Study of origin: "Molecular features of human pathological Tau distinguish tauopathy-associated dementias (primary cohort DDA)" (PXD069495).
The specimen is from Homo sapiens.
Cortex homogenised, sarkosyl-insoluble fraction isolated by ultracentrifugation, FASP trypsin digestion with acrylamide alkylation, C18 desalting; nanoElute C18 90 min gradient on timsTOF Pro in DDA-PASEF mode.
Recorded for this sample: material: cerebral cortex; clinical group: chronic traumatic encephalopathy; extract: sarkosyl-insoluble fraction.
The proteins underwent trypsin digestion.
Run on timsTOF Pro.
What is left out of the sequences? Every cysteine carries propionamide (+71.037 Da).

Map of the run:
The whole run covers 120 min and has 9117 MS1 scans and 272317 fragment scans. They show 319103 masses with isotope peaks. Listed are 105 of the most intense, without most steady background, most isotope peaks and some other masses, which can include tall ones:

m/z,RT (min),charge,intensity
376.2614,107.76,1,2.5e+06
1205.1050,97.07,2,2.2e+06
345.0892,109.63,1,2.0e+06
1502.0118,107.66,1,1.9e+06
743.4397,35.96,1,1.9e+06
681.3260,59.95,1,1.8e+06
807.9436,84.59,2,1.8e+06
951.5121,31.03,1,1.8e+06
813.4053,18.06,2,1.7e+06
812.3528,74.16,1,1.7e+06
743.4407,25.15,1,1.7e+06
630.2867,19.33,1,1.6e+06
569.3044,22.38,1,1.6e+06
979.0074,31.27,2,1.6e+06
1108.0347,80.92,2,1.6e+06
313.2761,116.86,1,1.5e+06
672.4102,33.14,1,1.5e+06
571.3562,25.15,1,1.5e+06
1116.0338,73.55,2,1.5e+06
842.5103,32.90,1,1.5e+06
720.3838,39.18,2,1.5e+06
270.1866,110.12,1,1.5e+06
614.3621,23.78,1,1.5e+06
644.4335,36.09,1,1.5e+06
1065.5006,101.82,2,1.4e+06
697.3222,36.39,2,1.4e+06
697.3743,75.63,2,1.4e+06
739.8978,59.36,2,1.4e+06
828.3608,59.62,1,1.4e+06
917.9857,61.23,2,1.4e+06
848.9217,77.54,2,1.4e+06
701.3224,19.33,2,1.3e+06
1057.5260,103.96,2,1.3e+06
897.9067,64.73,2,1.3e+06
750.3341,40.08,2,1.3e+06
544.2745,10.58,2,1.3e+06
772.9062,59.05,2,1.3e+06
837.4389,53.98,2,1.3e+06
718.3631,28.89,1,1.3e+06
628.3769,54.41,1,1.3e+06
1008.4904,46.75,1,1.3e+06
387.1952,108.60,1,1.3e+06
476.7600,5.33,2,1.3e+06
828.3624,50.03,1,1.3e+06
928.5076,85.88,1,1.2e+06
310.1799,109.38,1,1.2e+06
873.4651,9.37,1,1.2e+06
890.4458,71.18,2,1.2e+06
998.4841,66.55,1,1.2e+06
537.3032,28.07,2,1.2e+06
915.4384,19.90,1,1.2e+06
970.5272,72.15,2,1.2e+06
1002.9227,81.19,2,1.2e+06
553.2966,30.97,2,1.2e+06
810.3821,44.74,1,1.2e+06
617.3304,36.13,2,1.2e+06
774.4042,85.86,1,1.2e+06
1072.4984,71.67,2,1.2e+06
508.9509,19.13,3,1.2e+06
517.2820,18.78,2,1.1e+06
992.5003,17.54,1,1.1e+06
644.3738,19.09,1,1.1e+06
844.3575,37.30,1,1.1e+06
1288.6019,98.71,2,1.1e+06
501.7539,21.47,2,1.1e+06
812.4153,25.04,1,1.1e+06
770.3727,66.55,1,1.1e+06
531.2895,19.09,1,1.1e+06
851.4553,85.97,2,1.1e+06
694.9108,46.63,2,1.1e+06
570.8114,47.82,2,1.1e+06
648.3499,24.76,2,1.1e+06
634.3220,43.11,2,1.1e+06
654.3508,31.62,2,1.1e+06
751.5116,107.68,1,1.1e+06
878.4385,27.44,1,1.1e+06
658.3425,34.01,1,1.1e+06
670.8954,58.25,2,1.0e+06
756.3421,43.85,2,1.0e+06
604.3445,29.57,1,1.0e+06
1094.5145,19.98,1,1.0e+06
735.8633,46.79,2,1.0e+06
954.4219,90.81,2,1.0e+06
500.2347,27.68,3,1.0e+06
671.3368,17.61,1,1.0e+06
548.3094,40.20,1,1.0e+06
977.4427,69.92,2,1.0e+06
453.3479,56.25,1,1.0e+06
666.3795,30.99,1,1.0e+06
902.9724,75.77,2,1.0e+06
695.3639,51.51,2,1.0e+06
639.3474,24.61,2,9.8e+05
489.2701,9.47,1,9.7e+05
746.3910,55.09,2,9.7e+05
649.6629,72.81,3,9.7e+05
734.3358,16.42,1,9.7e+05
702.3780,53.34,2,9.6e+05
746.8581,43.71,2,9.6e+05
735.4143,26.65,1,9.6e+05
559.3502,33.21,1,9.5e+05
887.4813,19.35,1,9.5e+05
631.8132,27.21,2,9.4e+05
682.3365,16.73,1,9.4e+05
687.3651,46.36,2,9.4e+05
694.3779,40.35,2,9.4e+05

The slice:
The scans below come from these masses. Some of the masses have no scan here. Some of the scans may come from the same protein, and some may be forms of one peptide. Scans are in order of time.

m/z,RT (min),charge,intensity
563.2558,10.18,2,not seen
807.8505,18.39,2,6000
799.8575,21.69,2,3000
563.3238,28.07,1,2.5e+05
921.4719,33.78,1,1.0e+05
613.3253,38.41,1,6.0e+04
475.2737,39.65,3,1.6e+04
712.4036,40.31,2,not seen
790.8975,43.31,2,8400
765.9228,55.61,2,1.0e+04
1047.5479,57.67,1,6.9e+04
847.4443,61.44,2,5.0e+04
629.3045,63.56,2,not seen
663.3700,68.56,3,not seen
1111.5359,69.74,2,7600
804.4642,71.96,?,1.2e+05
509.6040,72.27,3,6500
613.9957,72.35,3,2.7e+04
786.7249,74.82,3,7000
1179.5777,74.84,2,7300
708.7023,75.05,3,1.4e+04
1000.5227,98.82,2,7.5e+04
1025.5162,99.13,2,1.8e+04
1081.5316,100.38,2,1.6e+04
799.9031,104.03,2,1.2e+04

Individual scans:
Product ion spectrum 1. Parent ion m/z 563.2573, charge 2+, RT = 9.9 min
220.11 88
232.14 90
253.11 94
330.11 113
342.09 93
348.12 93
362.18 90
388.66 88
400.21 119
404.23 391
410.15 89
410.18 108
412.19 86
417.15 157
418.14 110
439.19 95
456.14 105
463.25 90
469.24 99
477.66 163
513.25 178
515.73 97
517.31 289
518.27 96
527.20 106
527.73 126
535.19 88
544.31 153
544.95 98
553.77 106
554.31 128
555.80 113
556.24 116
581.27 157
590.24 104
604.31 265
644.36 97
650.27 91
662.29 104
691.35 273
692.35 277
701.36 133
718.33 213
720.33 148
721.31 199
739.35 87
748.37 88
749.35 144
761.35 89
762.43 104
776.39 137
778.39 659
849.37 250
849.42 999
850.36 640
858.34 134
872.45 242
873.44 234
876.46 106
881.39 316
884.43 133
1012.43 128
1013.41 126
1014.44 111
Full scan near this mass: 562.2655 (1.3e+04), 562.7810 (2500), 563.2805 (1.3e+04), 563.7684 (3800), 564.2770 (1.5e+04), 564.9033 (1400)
Annotation: {"y3 +TQR": 404.23, "y4 +I": 517.31, "y5 +C": 691.35, "y6 +S": 778.39, "y7 +A": 849.42, "b3 +EM(ox)A": 348.12, "y6-NH3": 761.35, "b3-H2O": 330.11, "b4-H2O": 417.15}
Suggested sequence: EM(ox)ASCITQR - confident, 99%
From: Pre-rRNA-processing protein TSR2 homolog (TSR2, Q969E8)

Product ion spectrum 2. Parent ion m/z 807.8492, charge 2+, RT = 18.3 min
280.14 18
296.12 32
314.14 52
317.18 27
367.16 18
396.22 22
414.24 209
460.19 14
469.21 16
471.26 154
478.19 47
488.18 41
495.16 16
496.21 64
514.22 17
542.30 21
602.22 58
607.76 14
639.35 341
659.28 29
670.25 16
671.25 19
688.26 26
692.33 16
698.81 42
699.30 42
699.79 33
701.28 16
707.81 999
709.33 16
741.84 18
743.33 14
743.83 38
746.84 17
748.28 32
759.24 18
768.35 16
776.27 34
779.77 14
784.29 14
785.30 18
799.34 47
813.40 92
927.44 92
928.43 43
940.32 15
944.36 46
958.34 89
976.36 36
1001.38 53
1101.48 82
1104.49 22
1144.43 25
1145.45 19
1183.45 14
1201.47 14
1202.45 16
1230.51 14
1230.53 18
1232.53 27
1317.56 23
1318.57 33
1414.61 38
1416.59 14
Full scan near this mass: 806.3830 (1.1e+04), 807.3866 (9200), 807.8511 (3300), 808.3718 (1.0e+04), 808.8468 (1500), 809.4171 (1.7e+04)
Annotation: {"y3 +P(ox)GK": 317.18, "y4 +P": 414.24, "y5 +G": 471.26, "y6 +A": 542.30, "y7 +P": 639.35, "y8 +C": 813.40, "y9 +N": 927.44, "y10 +C": 1101.48, "y11 +E": 1230.53, "y12 +S": 1317.56, "y12++": 659.28, "y13 +P": 1414.61, "y13++": 707.81, "y14++ +A": 743.33, "b5": 514.22, "b6 +C": 688.26, "b8 +NC": 976.36, "b10 +PA": 1144.43, "b11 +G": 1201.47, "y13-H2O++": 698.81, "y13-NH3++": 699.30, "b4-H2O": 367.16, "b5-H2O": 496.21, "b6-H2O": 670.25, "b7-H2O": 784.29, "b8-H2O": 958.34, "b11-H2O": 1183.45, "precursor-NH3++": 799.34, "internal PSE-H2O": 296.12, "internal PSE": 314.14, "internal PSEC": 488.18, "internal PSECN": 602.22, "y12 isotope": 1318.57}
Suggested sequence: EAPSECNCPAGPP(ox)GK - likely, 75%; something else - unlikely, 25%
From: Collagen alpha-1(XXV) chain (COL25A1, Q9BXS0), if the peptide is right

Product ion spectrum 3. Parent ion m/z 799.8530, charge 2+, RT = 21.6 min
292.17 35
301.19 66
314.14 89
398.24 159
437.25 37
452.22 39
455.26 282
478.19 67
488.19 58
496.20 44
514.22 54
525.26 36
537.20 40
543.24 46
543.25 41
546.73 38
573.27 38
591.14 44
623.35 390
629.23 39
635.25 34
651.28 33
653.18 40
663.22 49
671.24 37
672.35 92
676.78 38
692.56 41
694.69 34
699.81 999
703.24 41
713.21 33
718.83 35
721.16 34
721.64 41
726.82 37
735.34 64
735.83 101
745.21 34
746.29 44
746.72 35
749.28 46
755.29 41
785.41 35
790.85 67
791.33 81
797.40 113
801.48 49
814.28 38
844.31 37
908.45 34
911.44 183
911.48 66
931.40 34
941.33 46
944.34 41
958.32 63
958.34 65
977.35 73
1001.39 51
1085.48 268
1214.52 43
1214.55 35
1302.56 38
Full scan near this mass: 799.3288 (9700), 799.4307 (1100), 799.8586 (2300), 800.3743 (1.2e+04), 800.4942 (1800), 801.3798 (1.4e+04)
Annotation: {"y3 +PGK": 301.19, "y4 +P": 398.24, "y5 +G": 455.26, "y7 +PA": 623.35, "y8 +C": 797.40, "y9 +N": 911.44, "y10 +C": 1085.48, "y10++": 543.25, "y11 +E": 1214.52, "y12++ +S": 651.28, "y13++ +P": 699.81, "y14++ +A": 735.34, "b5": 514.22, "y14-NH3++": 726.82, "b5-H2O": 496.20, "b8-H2O": 958.34, "precursor-H2O++": 790.85, "precursor-NH3++": 791.33, "internal PSE": 314.14}
Suggested sequence: EAPSECNCPAGPPGK - confident, 99%
From: Collagen alpha-1(XXV) chain (COL25A1, Q9BXS0)

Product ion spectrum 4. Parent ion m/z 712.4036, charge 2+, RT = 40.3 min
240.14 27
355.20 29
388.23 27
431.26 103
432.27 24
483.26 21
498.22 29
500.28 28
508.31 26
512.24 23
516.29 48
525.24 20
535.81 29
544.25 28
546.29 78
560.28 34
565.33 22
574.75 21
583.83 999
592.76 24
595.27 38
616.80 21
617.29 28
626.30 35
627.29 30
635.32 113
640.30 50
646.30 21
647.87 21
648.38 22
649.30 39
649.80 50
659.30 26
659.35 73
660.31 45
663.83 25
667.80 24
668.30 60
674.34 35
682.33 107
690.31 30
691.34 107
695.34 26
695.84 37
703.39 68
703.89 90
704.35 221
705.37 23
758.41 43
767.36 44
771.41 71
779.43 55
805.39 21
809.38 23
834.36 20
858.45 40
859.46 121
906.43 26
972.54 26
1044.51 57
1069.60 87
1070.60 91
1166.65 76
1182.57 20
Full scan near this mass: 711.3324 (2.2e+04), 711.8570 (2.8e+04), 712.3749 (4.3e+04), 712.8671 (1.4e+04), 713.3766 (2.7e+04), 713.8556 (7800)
Annotation: {"y4": 388.23, "y6 +GD": 560.28, "y7 +V": 659.35, "y8 +V": 758.41, "y9 +T": 859.46, "y10 +I": 972.54, "y11 +P": 1069.60, "y12 +P": 1166.65, "y12++": 583.83, "y13++ +K": 647.87, "b3 +EKP": 355.20, "b5 +PI": 565.33, "b2-H2O": 240.14, "b6-H2O": 648.38, "precursor-H2O++": 703.39, "precursor-NH3++": 703.89, "internal PPITV": 508.31, "y11 isotope": 1070.60}
Suggested sequence: EKPPITVVGDVGGR - confident, 99%
From: Phosphoribosyl pyrophosphate synthase-associated protein 1 (PRPSAP1, Q14558) (or a close relative)

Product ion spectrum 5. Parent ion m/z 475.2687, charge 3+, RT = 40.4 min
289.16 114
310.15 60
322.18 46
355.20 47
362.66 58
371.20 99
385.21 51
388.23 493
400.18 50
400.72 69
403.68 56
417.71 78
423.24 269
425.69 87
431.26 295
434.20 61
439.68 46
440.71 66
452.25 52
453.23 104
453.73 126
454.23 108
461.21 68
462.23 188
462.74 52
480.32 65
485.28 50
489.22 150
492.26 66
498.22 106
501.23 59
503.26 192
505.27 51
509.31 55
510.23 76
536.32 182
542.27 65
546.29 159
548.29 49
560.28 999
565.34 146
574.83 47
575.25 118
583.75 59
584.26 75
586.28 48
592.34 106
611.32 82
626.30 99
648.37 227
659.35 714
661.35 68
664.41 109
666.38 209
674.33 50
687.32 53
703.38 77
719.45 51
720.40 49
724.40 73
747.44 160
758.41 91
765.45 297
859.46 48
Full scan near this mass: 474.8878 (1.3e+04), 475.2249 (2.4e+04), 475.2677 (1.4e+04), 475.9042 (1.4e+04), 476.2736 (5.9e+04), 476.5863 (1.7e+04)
The same neutral mass as scan 4, at another charge and at about the same time. Shared peaks include scan 4's b3, b5, y4, y6, y7, y8 and y9.
Annotation: {"y3 +GGR": 289.16, "y4 +V": 388.23, "y5 +D": 503.26, "y6 +G": 560.28, "y7 +V": 659.35, "y8 +V": 758.41, "y9 +T": 859.46, "b3 +EKP": 355.20, "b4 +P": 452.25, "b5 +I": 565.34, "b6 +T": 666.38, "b7 +V": 765.45, "y4-NH3": 371.20, "y6-H2O": 542.27, "y12-H2O++": 574.83, "b6-H2O": 648.37, "b7-H2O": 747.44}
Suggested sequence: EKPPITVVGDVGGR - confident, 99%
From: Phosphoribosyl pyrophosphate synthase-associated protein 1 (PRPSAP1, Q14558) (or a close relative)

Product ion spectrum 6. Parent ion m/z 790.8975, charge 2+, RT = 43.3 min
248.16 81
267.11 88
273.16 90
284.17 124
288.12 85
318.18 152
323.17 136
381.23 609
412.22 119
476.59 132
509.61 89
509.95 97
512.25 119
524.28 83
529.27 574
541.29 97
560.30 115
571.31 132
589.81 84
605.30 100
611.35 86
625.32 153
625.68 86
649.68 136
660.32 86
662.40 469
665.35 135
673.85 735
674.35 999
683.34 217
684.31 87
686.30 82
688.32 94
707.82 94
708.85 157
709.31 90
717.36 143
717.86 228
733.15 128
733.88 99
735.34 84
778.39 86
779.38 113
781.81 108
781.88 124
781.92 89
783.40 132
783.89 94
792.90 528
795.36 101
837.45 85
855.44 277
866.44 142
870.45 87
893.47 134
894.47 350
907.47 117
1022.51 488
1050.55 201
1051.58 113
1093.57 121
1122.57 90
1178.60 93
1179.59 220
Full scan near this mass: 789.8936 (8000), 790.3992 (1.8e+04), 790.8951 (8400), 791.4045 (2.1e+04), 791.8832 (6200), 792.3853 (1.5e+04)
Annotation: {"y2 +HK": 284.17, "y3 +P": 381.23, "y6 +PAL": 662.40, "y8 +GC": 893.47, "y9 +E": 1022.51, "y11 +GV": 1178.60, "y11++": 589.81, "y12++ +A": 625.32, "y13++ +P": 673.85, "y14++ +S": 717.36, "y14-NH3++": 708.85, "b6-H2O": 541.29, "precursor-H2O++": 781.88, "y13++ isotope": 674.35, "y14++ isotope": 717.86}
Suggested sequence: FSPAGVEGCPALPHK - confident, 99%
From: Alpha-aminoadipic semialdehyde synthase, mitochondrial (AASS, Q9UDR5)
Likely also present: IGSLDNITHVPGGGNK (2+), giving y3 318.18, y6 529.27, b10 1050.55, y11 1093.57

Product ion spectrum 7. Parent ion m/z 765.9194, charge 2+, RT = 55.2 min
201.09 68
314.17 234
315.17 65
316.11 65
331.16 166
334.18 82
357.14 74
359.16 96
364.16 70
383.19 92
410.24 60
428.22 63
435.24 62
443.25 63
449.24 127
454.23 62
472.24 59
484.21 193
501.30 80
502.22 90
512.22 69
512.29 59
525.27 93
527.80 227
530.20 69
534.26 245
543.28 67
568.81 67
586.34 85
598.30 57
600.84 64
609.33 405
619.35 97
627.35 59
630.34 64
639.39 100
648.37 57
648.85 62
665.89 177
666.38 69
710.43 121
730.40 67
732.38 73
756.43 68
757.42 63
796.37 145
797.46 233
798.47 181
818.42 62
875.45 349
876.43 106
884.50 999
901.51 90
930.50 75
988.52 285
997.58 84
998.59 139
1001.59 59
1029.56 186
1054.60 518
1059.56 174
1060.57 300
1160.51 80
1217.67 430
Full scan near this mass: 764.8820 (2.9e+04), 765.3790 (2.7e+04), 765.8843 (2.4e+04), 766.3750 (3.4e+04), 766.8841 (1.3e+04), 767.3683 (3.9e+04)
Annotation: {"y5": 639.39, "y6 +A": 710.43, "y7 +S": 797.46, "y8 +S": 884.50, "y9 +I": 997.58, "y10 +G": 1054.60, "y10++": 527.80, "y11 +Y": 1217.67, "y11++": 609.33, "y12++ +I": 665.89, "y13++ +E": 730.40, "b2 +AE": 201.09, "b3 +I": 314.17, "b5 +YG": 534.26, "precursor-NH3++": 757.42, "internal IYG": 334.18}
Suggested sequence: AEIYGISSAHTLLR - confident, 99%
From: Alpha-aminoadipic semialdehyde synthase, mitochondrial (AASS, Q9UDR5)

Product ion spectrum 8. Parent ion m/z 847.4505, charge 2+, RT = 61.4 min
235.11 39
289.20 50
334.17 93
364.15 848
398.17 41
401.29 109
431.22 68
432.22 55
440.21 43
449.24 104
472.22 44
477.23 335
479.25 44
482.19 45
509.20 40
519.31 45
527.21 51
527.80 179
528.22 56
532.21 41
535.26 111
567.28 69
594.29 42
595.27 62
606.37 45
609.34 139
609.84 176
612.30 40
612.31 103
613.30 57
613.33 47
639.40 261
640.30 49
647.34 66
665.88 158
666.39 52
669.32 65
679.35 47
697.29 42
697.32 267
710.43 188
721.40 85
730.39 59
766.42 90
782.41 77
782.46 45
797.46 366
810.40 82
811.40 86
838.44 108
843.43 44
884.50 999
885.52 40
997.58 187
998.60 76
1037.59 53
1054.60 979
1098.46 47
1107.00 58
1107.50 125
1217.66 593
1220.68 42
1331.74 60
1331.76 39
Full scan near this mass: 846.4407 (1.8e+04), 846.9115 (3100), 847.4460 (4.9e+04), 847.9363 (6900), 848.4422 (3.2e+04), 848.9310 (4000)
Compared with scan 7, this peptide measures about 163.06 Da heavier. Shared peaks include that scan's y8, y9, y10, y10++, y11, y11++, y12++ and y13++. Shifted by that mass: scan 7's b2 to 364.15 (b3 here), b3 to 477.23 (b4 here), b5 to 697.32 (b6 here).
Annotation: {"y3 +LLR": 401.29, "y5 +HT": 639.40, "y6 +A": 710.43, "y7 +S": 797.46, "y8 +S": 884.50, "y9 +I": 997.58, "y10 +G": 1054.60, "y10++": 527.80, "y11 +Y": 1217.66, "y11++": 609.34, "y12++ +I": 665.88, "y13++ +E": 730.39, "b2 +YA": 235.11, "b3 +E": 364.15, "b4 +I": 477.23, "b5 +Y": 640.30, "b6 +G": 697.32, "b7 +I": 810.40, "y10-NH3": 1037.59, "y13-H2O++": 721.40, "a4": 449.24, "a6": 669.32, "a7": 782.41, "precursor-H2O++": 838.44, "b7 isotope": 811.40}
Suggested sequence: YAEIYGISSAHTLLR - confident, 99%
From: Alpha-aminoadipic semialdehyde synthase, mitochondrial (AASS, Q9UDR5)

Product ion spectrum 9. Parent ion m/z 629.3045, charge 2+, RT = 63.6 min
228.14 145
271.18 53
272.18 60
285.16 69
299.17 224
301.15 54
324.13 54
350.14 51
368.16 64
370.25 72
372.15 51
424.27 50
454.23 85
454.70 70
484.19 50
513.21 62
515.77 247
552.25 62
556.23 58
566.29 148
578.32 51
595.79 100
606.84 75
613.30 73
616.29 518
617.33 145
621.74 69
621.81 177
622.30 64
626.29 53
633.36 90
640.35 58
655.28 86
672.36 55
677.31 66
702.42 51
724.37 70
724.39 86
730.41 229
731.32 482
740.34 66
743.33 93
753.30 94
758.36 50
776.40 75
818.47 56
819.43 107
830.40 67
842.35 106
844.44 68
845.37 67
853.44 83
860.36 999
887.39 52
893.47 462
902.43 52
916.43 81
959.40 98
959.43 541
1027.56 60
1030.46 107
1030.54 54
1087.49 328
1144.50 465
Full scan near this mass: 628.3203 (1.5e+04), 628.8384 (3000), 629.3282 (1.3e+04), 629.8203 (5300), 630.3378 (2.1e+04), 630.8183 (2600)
Annotation: {"y4": 616.29, "y5 +D": 731.32, "y6 +E": 860.36, "y7 +V": 959.43, "y8 +A": 1030.46, "y9 +G": 1087.49, "y10 +G": 1144.50, "b3 +LGG": 228.14, "b4 +A": 299.17, "y6-H2O": 842.35, "internal GGAV": 285.16}
Suggested sequence: LGGAVEDYFMR - confident, 99%
From: Pre-rRNA-processing protein TSR2 homolog (TSR2, Q969E8)

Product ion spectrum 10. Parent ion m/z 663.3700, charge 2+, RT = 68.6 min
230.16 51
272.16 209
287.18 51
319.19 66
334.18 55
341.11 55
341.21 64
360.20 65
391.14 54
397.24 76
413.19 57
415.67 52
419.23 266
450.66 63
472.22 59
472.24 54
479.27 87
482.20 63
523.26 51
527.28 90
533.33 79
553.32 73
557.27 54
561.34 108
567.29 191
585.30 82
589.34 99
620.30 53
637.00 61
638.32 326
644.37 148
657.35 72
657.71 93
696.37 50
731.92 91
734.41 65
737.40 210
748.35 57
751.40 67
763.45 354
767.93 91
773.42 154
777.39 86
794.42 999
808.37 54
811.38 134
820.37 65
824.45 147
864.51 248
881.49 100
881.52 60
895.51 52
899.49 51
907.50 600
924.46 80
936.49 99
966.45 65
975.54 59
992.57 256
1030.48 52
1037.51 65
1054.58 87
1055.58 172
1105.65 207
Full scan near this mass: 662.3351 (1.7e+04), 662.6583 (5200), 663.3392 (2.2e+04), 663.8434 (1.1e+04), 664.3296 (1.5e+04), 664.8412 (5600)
Annotation: {"y5": 567.29, "y6 +A": 638.32, "y7 +V": 737.40, "y8 +G": 794.42, "y9 +L": 907.50, "y10 +F": 1054.58, "b3 +SAL": 272.16, "b4 +F": 419.23, "b6 +LG": 589.34, "y6-H2O": 620.30, "y7-H2O++": 360.20, "y8-NH3": 777.39, "a6": 561.34}
Suggested sequence: SALFLGVAYGATR - confident, 99%
From: ATP synthase F(0) complex subunit e, mitochondrial (ATP5ME, P56385)

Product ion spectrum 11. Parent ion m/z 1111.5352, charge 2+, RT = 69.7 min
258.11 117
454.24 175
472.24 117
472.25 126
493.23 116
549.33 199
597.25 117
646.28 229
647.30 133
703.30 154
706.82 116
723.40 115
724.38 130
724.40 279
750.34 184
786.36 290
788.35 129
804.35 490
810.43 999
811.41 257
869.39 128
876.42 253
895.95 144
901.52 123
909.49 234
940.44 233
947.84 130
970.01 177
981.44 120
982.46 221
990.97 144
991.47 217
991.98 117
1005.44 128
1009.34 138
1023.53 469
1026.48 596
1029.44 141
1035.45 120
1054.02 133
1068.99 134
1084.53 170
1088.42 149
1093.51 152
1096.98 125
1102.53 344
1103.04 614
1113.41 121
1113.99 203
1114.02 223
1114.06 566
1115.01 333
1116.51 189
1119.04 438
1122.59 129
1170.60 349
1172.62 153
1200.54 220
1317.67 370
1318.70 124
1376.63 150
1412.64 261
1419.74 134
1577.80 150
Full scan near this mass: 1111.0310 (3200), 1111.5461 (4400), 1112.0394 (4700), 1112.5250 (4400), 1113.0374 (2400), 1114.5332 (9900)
Annotation: {"y5": 549.33, "y7 +SS": 723.40, "y8 +S": 810.43, "y9 +V": 909.49, "y10 +N": 1023.53, "y11 +F": 1170.60, "y12 +F": 1317.67, "y17++": 940.44, "y18++ +T": 990.97, "y19++ +A": 1026.48, "b5": 472.24, "b6 +C": 646.28, "b7 +G": 703.30, "b8 +T": 804.35, "b13": 1412.64, "y18-NH3++": 982.46, "b5-H2O": 454.24, "b8-H2O": 786.36, "precursor-H2O++": 1102.53, "precursor-NH3++": 1103.04, "y18++ isotope": 991.47}
Suggested sequence: AVATECGTTFFNVSSSTLTSK - confident, 99%
From: Katanin p60 ATPase-containing subunit A-like 1 (KATNAL1, Q9BW62)

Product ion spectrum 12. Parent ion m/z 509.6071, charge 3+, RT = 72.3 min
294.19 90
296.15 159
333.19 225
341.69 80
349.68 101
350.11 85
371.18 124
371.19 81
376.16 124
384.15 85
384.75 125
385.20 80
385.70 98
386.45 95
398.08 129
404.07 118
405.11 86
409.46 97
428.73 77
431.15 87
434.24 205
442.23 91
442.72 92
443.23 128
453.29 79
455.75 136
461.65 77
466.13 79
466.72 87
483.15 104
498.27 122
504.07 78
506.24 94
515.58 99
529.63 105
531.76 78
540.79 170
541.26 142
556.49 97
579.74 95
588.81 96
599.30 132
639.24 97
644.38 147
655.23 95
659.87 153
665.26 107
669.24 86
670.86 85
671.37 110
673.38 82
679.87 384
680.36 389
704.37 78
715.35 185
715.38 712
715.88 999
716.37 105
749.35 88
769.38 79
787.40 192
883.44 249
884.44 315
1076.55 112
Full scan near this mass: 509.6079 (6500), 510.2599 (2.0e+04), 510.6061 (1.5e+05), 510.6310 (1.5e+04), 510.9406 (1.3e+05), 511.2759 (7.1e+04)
Annotation: {"y2 +WK": 333.19, "y3 +T": 434.24, "y5 +PL": 644.38, "y11++": 679.87, "y12++ +A": 715.38, "b6++": 349.68, "b7++ +A": 385.20, "b8 +N": 883.44, "b8++": 442.23, "y11-H2O++": 670.86, "b6-H2O": 680.36, "b10-NH3": 1076.55, "b11-H2O++": 588.81, "internal PLTW": 498.27, "y12++ isotope": 715.88}
Suggested sequence: PAFRPEANPLTWK - confident, 98%
From: Alpha-aminoadipic semialdehyde synthase, mitochondrial (AASS, Q9UDR5)

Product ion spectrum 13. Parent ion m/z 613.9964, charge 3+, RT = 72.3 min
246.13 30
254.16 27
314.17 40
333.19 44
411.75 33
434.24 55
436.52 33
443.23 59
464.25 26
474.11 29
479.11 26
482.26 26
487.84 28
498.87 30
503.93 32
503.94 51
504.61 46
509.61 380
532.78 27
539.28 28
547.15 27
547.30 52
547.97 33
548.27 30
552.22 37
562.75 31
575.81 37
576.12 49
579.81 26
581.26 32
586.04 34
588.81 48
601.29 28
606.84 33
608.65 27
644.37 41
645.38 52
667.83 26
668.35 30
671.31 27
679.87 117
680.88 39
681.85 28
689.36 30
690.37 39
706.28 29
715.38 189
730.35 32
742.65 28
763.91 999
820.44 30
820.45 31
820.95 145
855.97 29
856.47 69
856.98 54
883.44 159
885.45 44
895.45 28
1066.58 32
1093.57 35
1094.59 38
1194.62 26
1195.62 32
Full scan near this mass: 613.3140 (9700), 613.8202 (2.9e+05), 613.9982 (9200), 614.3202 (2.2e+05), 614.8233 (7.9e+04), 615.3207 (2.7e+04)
Compared with scan 12, this peptide measures about 313.17 Da heavier. Shared peaks include that scan's y2, y3, y5, y11++ and y12++.
Annotation: {"y2 +WK": 333.19, "y3 +T": 434.24, "y5 +PL": 644.37, "y11++": 679.87, "y12++ +A": 715.38, "y13++ +P": 763.91, "y13+++": 509.61, "y14++ +L": 820.45, "y14+++": 547.30, "y15++ +A": 855.97, "b3 +EAL": 314.17, "b5 +PA": 482.26, "y10-NH3": 1194.62, "b5-H2O": 464.25, "b10-H2O++": 532.78, "internal RP": 254.16, "y10-NH3 isotope": 1195.62}
Suggested sequence: EALPAFRPEANPLTWK - confident, 99%
From: Alpha-aminoadipic semialdehyde synthase, mitochondrial (AASS, Q9UDR5)

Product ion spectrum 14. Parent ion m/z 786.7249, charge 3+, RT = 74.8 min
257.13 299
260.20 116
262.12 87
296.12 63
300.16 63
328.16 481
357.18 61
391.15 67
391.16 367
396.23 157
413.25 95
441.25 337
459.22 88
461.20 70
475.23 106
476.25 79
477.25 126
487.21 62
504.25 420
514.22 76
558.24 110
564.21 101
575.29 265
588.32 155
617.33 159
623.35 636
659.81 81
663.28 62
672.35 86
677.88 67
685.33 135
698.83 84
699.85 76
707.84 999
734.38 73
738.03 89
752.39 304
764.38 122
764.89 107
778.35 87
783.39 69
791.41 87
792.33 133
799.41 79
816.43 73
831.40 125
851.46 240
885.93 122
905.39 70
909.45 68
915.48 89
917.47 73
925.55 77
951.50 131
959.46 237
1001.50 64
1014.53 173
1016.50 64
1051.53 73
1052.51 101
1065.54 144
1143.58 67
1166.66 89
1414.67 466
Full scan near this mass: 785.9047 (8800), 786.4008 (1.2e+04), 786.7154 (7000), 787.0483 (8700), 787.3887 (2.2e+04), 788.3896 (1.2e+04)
Annotation: {"y2 +LK": 260.20, "y5 +PHE": 623.35, "y6 +E": 752.39, "y7 +V": 851.46, "y8 +Y": 1014.53, "y9 +E": 1143.58, "y11 +PC": 1414.67, "y11++": 707.84, "y12++ +L": 764.38, "y14++ +NE": 885.93, "y15++ +F": 959.46, "y17++ +AI": 1051.53, "b3 +GAQ": 257.13, "b4 +A": 328.16, "b5 +I": 441.25, "b6 +F": 588.32, "b8 +NE": 831.40, "y6-H2O": 734.38, "y11-H2O++": 698.83, "b7-NH3": 685.33, "a5": 413.25, "internal FN": 262.12, "internal FNE": 391.16, "internal PHEL": 477.25, "internal IFNE": 504.25, "internal PCEY": 564.21, "internal PCEYVE": 792.33}
Suggested sequence: GAQAIFNELPCEYVEPHELK - confident, 99%
From: Alpha-aminoadipic semialdehyde synthase, mitochondrial (AASS, Q9UDR5)

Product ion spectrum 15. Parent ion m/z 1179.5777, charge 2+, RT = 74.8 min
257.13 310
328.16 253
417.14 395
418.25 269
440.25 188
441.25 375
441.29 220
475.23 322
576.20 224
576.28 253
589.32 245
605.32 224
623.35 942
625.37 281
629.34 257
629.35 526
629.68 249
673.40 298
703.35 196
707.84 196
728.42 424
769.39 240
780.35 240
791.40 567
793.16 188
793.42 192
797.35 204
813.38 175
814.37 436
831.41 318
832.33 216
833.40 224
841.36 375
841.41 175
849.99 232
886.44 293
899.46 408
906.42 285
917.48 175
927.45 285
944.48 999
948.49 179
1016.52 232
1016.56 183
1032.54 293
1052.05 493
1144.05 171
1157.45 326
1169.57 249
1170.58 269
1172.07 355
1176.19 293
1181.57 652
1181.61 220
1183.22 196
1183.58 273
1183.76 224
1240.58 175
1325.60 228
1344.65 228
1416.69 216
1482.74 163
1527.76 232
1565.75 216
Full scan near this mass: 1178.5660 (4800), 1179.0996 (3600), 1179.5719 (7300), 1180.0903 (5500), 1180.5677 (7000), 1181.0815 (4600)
Same neutral mass as scan 14, in a different charge state and at about the same time. Recurring here: that scan's b3, b4, b5, b8, y5 and y11++.
Annotation: {"y5": 623.35, "y11++": 707.84, "y12 +L": 1527.76, "b3 +GAQ": 257.13, "b4 +A": 328.16, "b5 +I": 441.25, "b8 +FNE": 831.41, "b9 +L": 944.48, "b12 +PCE": 1344.65, "b8-H2O": 813.38, "b8-NH3": 814.37, "b9-NH3": 927.45, "precursor-H2O++": 1170.58}
Suggested sequence: GAQAIFNELPCEYVEPHELK - probable, 90%
From: Alpha-aminoadipic semialdehyde synthase, mitochondrial (AASS, Q9UDR5)

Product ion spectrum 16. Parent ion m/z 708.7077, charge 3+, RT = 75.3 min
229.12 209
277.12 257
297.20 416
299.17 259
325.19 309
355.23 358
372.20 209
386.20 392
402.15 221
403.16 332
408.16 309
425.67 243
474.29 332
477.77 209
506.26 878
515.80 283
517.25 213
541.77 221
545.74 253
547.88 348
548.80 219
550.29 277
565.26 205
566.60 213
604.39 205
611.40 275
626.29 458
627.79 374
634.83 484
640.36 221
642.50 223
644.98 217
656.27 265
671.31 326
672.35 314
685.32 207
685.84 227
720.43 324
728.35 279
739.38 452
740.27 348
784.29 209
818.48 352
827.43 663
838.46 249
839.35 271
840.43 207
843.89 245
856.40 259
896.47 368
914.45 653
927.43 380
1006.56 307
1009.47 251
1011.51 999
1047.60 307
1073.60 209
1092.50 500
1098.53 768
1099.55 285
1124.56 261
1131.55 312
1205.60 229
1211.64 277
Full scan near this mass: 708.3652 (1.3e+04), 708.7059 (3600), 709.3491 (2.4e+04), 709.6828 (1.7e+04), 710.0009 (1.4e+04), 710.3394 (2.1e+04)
Annotation: {"y4": 474.29, "y7 +SEH": 827.43, "y8 +S": 914.45, "y9 +P": 1011.51, "y9++": 506.26, "y10 +S": 1098.53, "y11 +I": 1211.64, "y12++ +G": 634.83, "b3 +QLL": 355.23, "b5-H2O": 626.29, "b6-H2O": 739.38, "b7-H2O": 838.46, "internal LCD": 403.16}
Suggested sequence: QLLCDLVGISPSSEHDVLK - probable, 90%
From: Alpha-aminoadipic semialdehyde synthase, mitochondrial (AASS, Q9UDR5)

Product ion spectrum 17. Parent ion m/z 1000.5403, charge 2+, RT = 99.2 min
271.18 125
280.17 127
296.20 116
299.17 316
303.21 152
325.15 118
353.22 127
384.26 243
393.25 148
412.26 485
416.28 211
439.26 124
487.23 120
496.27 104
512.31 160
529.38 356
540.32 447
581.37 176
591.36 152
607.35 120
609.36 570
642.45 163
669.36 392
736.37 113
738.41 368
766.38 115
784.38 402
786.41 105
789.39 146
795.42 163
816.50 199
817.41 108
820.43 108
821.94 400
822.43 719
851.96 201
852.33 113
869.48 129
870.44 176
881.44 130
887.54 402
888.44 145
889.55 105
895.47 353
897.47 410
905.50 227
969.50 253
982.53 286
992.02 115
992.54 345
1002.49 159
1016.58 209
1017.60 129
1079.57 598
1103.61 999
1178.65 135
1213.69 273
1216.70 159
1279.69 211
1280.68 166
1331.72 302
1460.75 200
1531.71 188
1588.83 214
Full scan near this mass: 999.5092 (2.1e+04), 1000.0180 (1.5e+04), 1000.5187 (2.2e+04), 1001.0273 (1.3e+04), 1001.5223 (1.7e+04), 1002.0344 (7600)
Annotation: {"y3 +GVK": 303.21, "y4 +L": 416.28, "y5 +I": 529.38, "y6 +L": 642.45, "y7 +C": 816.50, "y8 +A": 887.54, "y9 +E": 1016.58, "y10 +S": 1103.61, "y11 +I": 1216.70, "y12 +D": 1331.72, "y13 +E": 1460.75, "y14 +Q": 1588.83, "b4": 299.17, "b5 +L": 412.26, "b6 +Q": 540.32, "b7 +E": 669.36, "b8 +D": 784.38, "b9 +I": 897.47, "y14-NH3++": 786.41, "b8-H2O": 766.38, "a4": 271.18, "a5": 384.26, "precursor-NH3++": 992.02}
Suggested sequence: AGGILQEDISEACLILGVK - confident, 99%
From: Alpha-aminoadipic semialdehyde synthase, mitochondrial (AASS, Q9UDR5)

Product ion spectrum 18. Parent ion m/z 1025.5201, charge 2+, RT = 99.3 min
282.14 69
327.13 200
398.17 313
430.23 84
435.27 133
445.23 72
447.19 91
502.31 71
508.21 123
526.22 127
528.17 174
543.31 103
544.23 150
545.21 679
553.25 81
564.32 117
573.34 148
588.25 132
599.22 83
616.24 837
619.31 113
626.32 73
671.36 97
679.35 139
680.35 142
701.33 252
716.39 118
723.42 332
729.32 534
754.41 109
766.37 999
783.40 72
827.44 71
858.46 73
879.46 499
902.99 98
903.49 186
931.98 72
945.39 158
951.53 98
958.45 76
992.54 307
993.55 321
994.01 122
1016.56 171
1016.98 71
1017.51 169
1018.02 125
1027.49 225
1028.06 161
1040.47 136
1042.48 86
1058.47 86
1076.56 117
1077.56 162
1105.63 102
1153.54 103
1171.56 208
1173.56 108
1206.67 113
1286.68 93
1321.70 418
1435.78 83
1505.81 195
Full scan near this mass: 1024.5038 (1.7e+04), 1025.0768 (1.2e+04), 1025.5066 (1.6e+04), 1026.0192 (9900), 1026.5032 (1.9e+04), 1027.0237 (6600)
Annotation: {"y3 +LFR": 435.27, "y4 +E": 564.32, "y5 +D": 679.35, "y6 +S": 766.37, "y7 +I": 879.46, "y8 +L": 992.54, "y9 +L": 1105.63, "y10 +T": 1206.67, "y11 +D": 1321.70, "y13 +AI": 1505.81, "b5": 545.21, "b6 +A": 616.24, "b7 +I": 729.32, "b9 +DT": 945.39, "b10 +L": 1058.47, "b11 +L": 1171.56, "b5-NH3": 528.17, "b6-NH3": 599.22, "b10-H2O": 1040.47, "b11-H2O": 1153.54, "a6": 588.25, "a7": 701.33, "precursor-NH3++": 1016.98, "y8 isotope": 993.55}
Suggested sequence: (fo)-ANEAMAIDTLLISDELFR - likely, 75%; something else - unlikely, 25%
From: Protein pelota homolog (PELO, Q9BRX2), if the peptide is right

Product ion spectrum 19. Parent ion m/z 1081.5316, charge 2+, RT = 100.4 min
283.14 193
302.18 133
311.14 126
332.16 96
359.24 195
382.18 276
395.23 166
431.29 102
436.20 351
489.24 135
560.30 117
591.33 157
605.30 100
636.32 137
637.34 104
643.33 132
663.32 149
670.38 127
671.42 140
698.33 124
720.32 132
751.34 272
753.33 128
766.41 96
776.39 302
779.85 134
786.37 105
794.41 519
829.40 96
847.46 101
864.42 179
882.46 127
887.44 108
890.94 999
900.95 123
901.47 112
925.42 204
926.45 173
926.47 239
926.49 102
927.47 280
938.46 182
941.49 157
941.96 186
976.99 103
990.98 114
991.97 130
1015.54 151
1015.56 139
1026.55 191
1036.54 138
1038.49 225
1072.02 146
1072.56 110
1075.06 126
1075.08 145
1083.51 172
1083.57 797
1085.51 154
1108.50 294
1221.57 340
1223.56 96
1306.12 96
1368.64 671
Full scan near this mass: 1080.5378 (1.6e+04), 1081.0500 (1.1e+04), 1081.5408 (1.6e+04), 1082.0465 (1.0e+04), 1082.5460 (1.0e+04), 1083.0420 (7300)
Annotation: {"y3 +CSR": 436.20, "y5 +SI": 636.32, "y6 +D": 751.34, "y7 +I": 864.42, "y9 +DE": 1108.50, "y10 +I": 1221.57, "y11 +F": 1368.64, "y15++": 890.94, "y16++ +A": 926.47, "b2 +FY": 311.14, "b3 +A": 382.18, "b7": 794.41, "b8 +F": 941.49, "b6-H2O": 663.32, "b7-H2O": 776.39, "b9-H2O": 1036.54, "a2": 283.14, "a7": 766.41, "internal YAP": 332.16}
Suggested sequence: FYAPTTIFIDEIDSICSR - confident, 99%
From: Katanin p60 ATPase-containing subunit A-like 1 (KATNAL1, Q9BW62)

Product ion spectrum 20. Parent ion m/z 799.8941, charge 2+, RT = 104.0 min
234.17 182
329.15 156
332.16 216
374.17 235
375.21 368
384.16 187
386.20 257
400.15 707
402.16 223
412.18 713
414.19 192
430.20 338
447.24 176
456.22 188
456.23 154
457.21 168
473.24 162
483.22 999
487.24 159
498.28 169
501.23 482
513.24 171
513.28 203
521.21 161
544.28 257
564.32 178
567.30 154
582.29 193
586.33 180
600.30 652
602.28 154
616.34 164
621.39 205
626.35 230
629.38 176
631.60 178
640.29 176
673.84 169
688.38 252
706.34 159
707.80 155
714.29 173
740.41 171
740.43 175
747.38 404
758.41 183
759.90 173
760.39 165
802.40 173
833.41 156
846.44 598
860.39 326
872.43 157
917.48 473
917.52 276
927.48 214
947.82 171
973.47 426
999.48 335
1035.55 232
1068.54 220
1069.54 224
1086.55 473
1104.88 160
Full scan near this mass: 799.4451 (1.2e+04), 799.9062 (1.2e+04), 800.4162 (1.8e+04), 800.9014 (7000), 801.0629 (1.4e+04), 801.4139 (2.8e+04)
Annotation: {"y3 +M(ox)AY": 400.15, "y4 +I": 513.24, "y8": 999.48, "b3 +DVN": 329.15, "b4 +T": 430.20, "b5 +A": 501.23, "b6 +V": 600.30, "b8 +ME": 860.39, "b9 +L": 973.47, "b10 +L": 1086.55, "b4-H2O": 412.18, "b5-H2O": 483.22, "b6-H2O": 582.29, "b10-H2O": 1068.54, "b10-NH3": 1069.54, "internal IM(ox)A": 332.16, "internal MEL": 374.17, "internal VNTA": 386.20, "internal VMEL": 473.24}
Suggested sequence: DVNTAVMELLIM(ox)AY - confident, 99%
From: Phosphoribosyl pyrophosphate synthase-associated protein 1 (PRPSAP1, Q14558)

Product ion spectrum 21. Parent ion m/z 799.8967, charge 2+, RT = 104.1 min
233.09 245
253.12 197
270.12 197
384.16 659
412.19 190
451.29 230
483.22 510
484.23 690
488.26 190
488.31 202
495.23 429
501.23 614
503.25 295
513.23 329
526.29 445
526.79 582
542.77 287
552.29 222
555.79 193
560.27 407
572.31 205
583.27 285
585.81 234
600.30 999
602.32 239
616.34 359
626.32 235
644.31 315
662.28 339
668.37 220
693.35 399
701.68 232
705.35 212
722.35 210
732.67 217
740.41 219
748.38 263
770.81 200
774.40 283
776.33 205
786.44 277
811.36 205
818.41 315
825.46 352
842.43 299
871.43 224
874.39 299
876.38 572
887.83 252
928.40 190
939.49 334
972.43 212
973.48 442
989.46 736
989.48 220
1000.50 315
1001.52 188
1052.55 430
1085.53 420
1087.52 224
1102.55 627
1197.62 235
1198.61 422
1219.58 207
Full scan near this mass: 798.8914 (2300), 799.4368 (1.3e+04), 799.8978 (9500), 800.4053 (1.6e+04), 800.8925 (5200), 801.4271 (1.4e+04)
Annotation: {"y2 +AY": 253.12, "y3 +M": 384.16, "b5": 501.23, "b6 +V": 600.30, "b8 +M(ox)E": 876.38, "b9 +L": 989.46, "b10 +L": 1102.55, "b4-H2O": 412.19, "b5-H2O": 483.22, "b6-NH3": 583.27, "b9-NH3": 972.43, "b10-NH3": 1085.53, "b11-H2O": 1197.62, "b11-NH3": 1198.61, "internal M(ox)ELL": 503.25}
Suggested sequence: DVNTAVM(ox)ELLIMAY - confident, 99%
From: Phosphoribosyl pyrophosphate synthase-associated protein 1 (PRPSAP1, Q14558)

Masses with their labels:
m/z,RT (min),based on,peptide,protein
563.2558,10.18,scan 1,EM(ox)ASCITQR,TSR2
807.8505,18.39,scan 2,EAPSECNCPAGPP(ox)GK (uncertain),"COL25A1, if the peptide is right"
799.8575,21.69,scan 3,EAPSECNCPAGPPGK,COL25A1
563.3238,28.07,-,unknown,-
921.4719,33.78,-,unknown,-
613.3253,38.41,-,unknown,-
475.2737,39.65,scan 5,EKPPITVVGDVGGR,PRPSAP1 (or a close relative)
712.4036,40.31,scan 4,EKPPITVVGDVGGR,PRPSAP1 (or a close relative)
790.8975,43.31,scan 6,FSPAGVEGCPALPHK,AASS
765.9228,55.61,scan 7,AEIYGISSAHTLLR,AASS
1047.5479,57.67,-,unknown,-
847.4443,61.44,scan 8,YAEIYGISSAHTLLR,AASS
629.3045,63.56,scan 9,LGGAVEDYFMR,TSR2
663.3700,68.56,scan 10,SALFLGVAYGATR,ATP5ME
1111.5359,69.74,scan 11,AVATECGTTFFNVSSSTLTSK,KATNAL1
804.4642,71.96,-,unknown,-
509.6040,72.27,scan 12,PAFRPEANPLTWK,AASS
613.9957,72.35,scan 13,EALPAFRPEANPLTWK,AASS
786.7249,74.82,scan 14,GAQAIFNELPCEYVEPHELK,AASS
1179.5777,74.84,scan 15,GAQAIFNELPCEYVEPHELK,AASS
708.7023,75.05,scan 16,QLLCDLVGISPSSEHDVLK,AASS
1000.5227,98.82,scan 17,AGGILQEDISEACLILGVK,AASS
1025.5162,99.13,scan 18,(fo)-ANEAMAIDTLLISDELFR (uncertain),"PELO, if the peptide is right"
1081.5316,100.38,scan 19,FYAPTTIFIDEIDSICSR,KATNAL1
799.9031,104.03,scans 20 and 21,DVNTAVMELLIM(ox)AY,PRPSAP1

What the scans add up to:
- Scans 1 and 9: 2 peptides of Pre-rRNA-processing protein TSR2 homolog (TSR2, Q969E8). These scans cover residues 46-56 and 110-118 of its 191 residues.
- Scans 4, 5, 20 and 21: 2 peptides of Phosphoribosyl pyrophosphate synthase-associated protein 1 (PRPSAP1, Q14558). These scans cover residues 69-82 and 237-250 of its 356 residues. 1 of the peptides could also come from a close relative.
- Scans 6, 7, 8, 12, 13, 14, 15, 16 and 17: 8 peptides of Alpha-aminoadipic semialdehyde synthase, mitochondrial (AASS, Q9UDR5). These scans cover residues 75-93, 230-249, 334-348, 708-722 and 746-780 of its 926 residues.
- Scans 11 and 19: 2 peptides of Katanin p60 ATPase-containing subunit A-like 1 (KATNAL1, Q9BW62). These scans cover residues 260-280 and 298-315 of its 490 residues.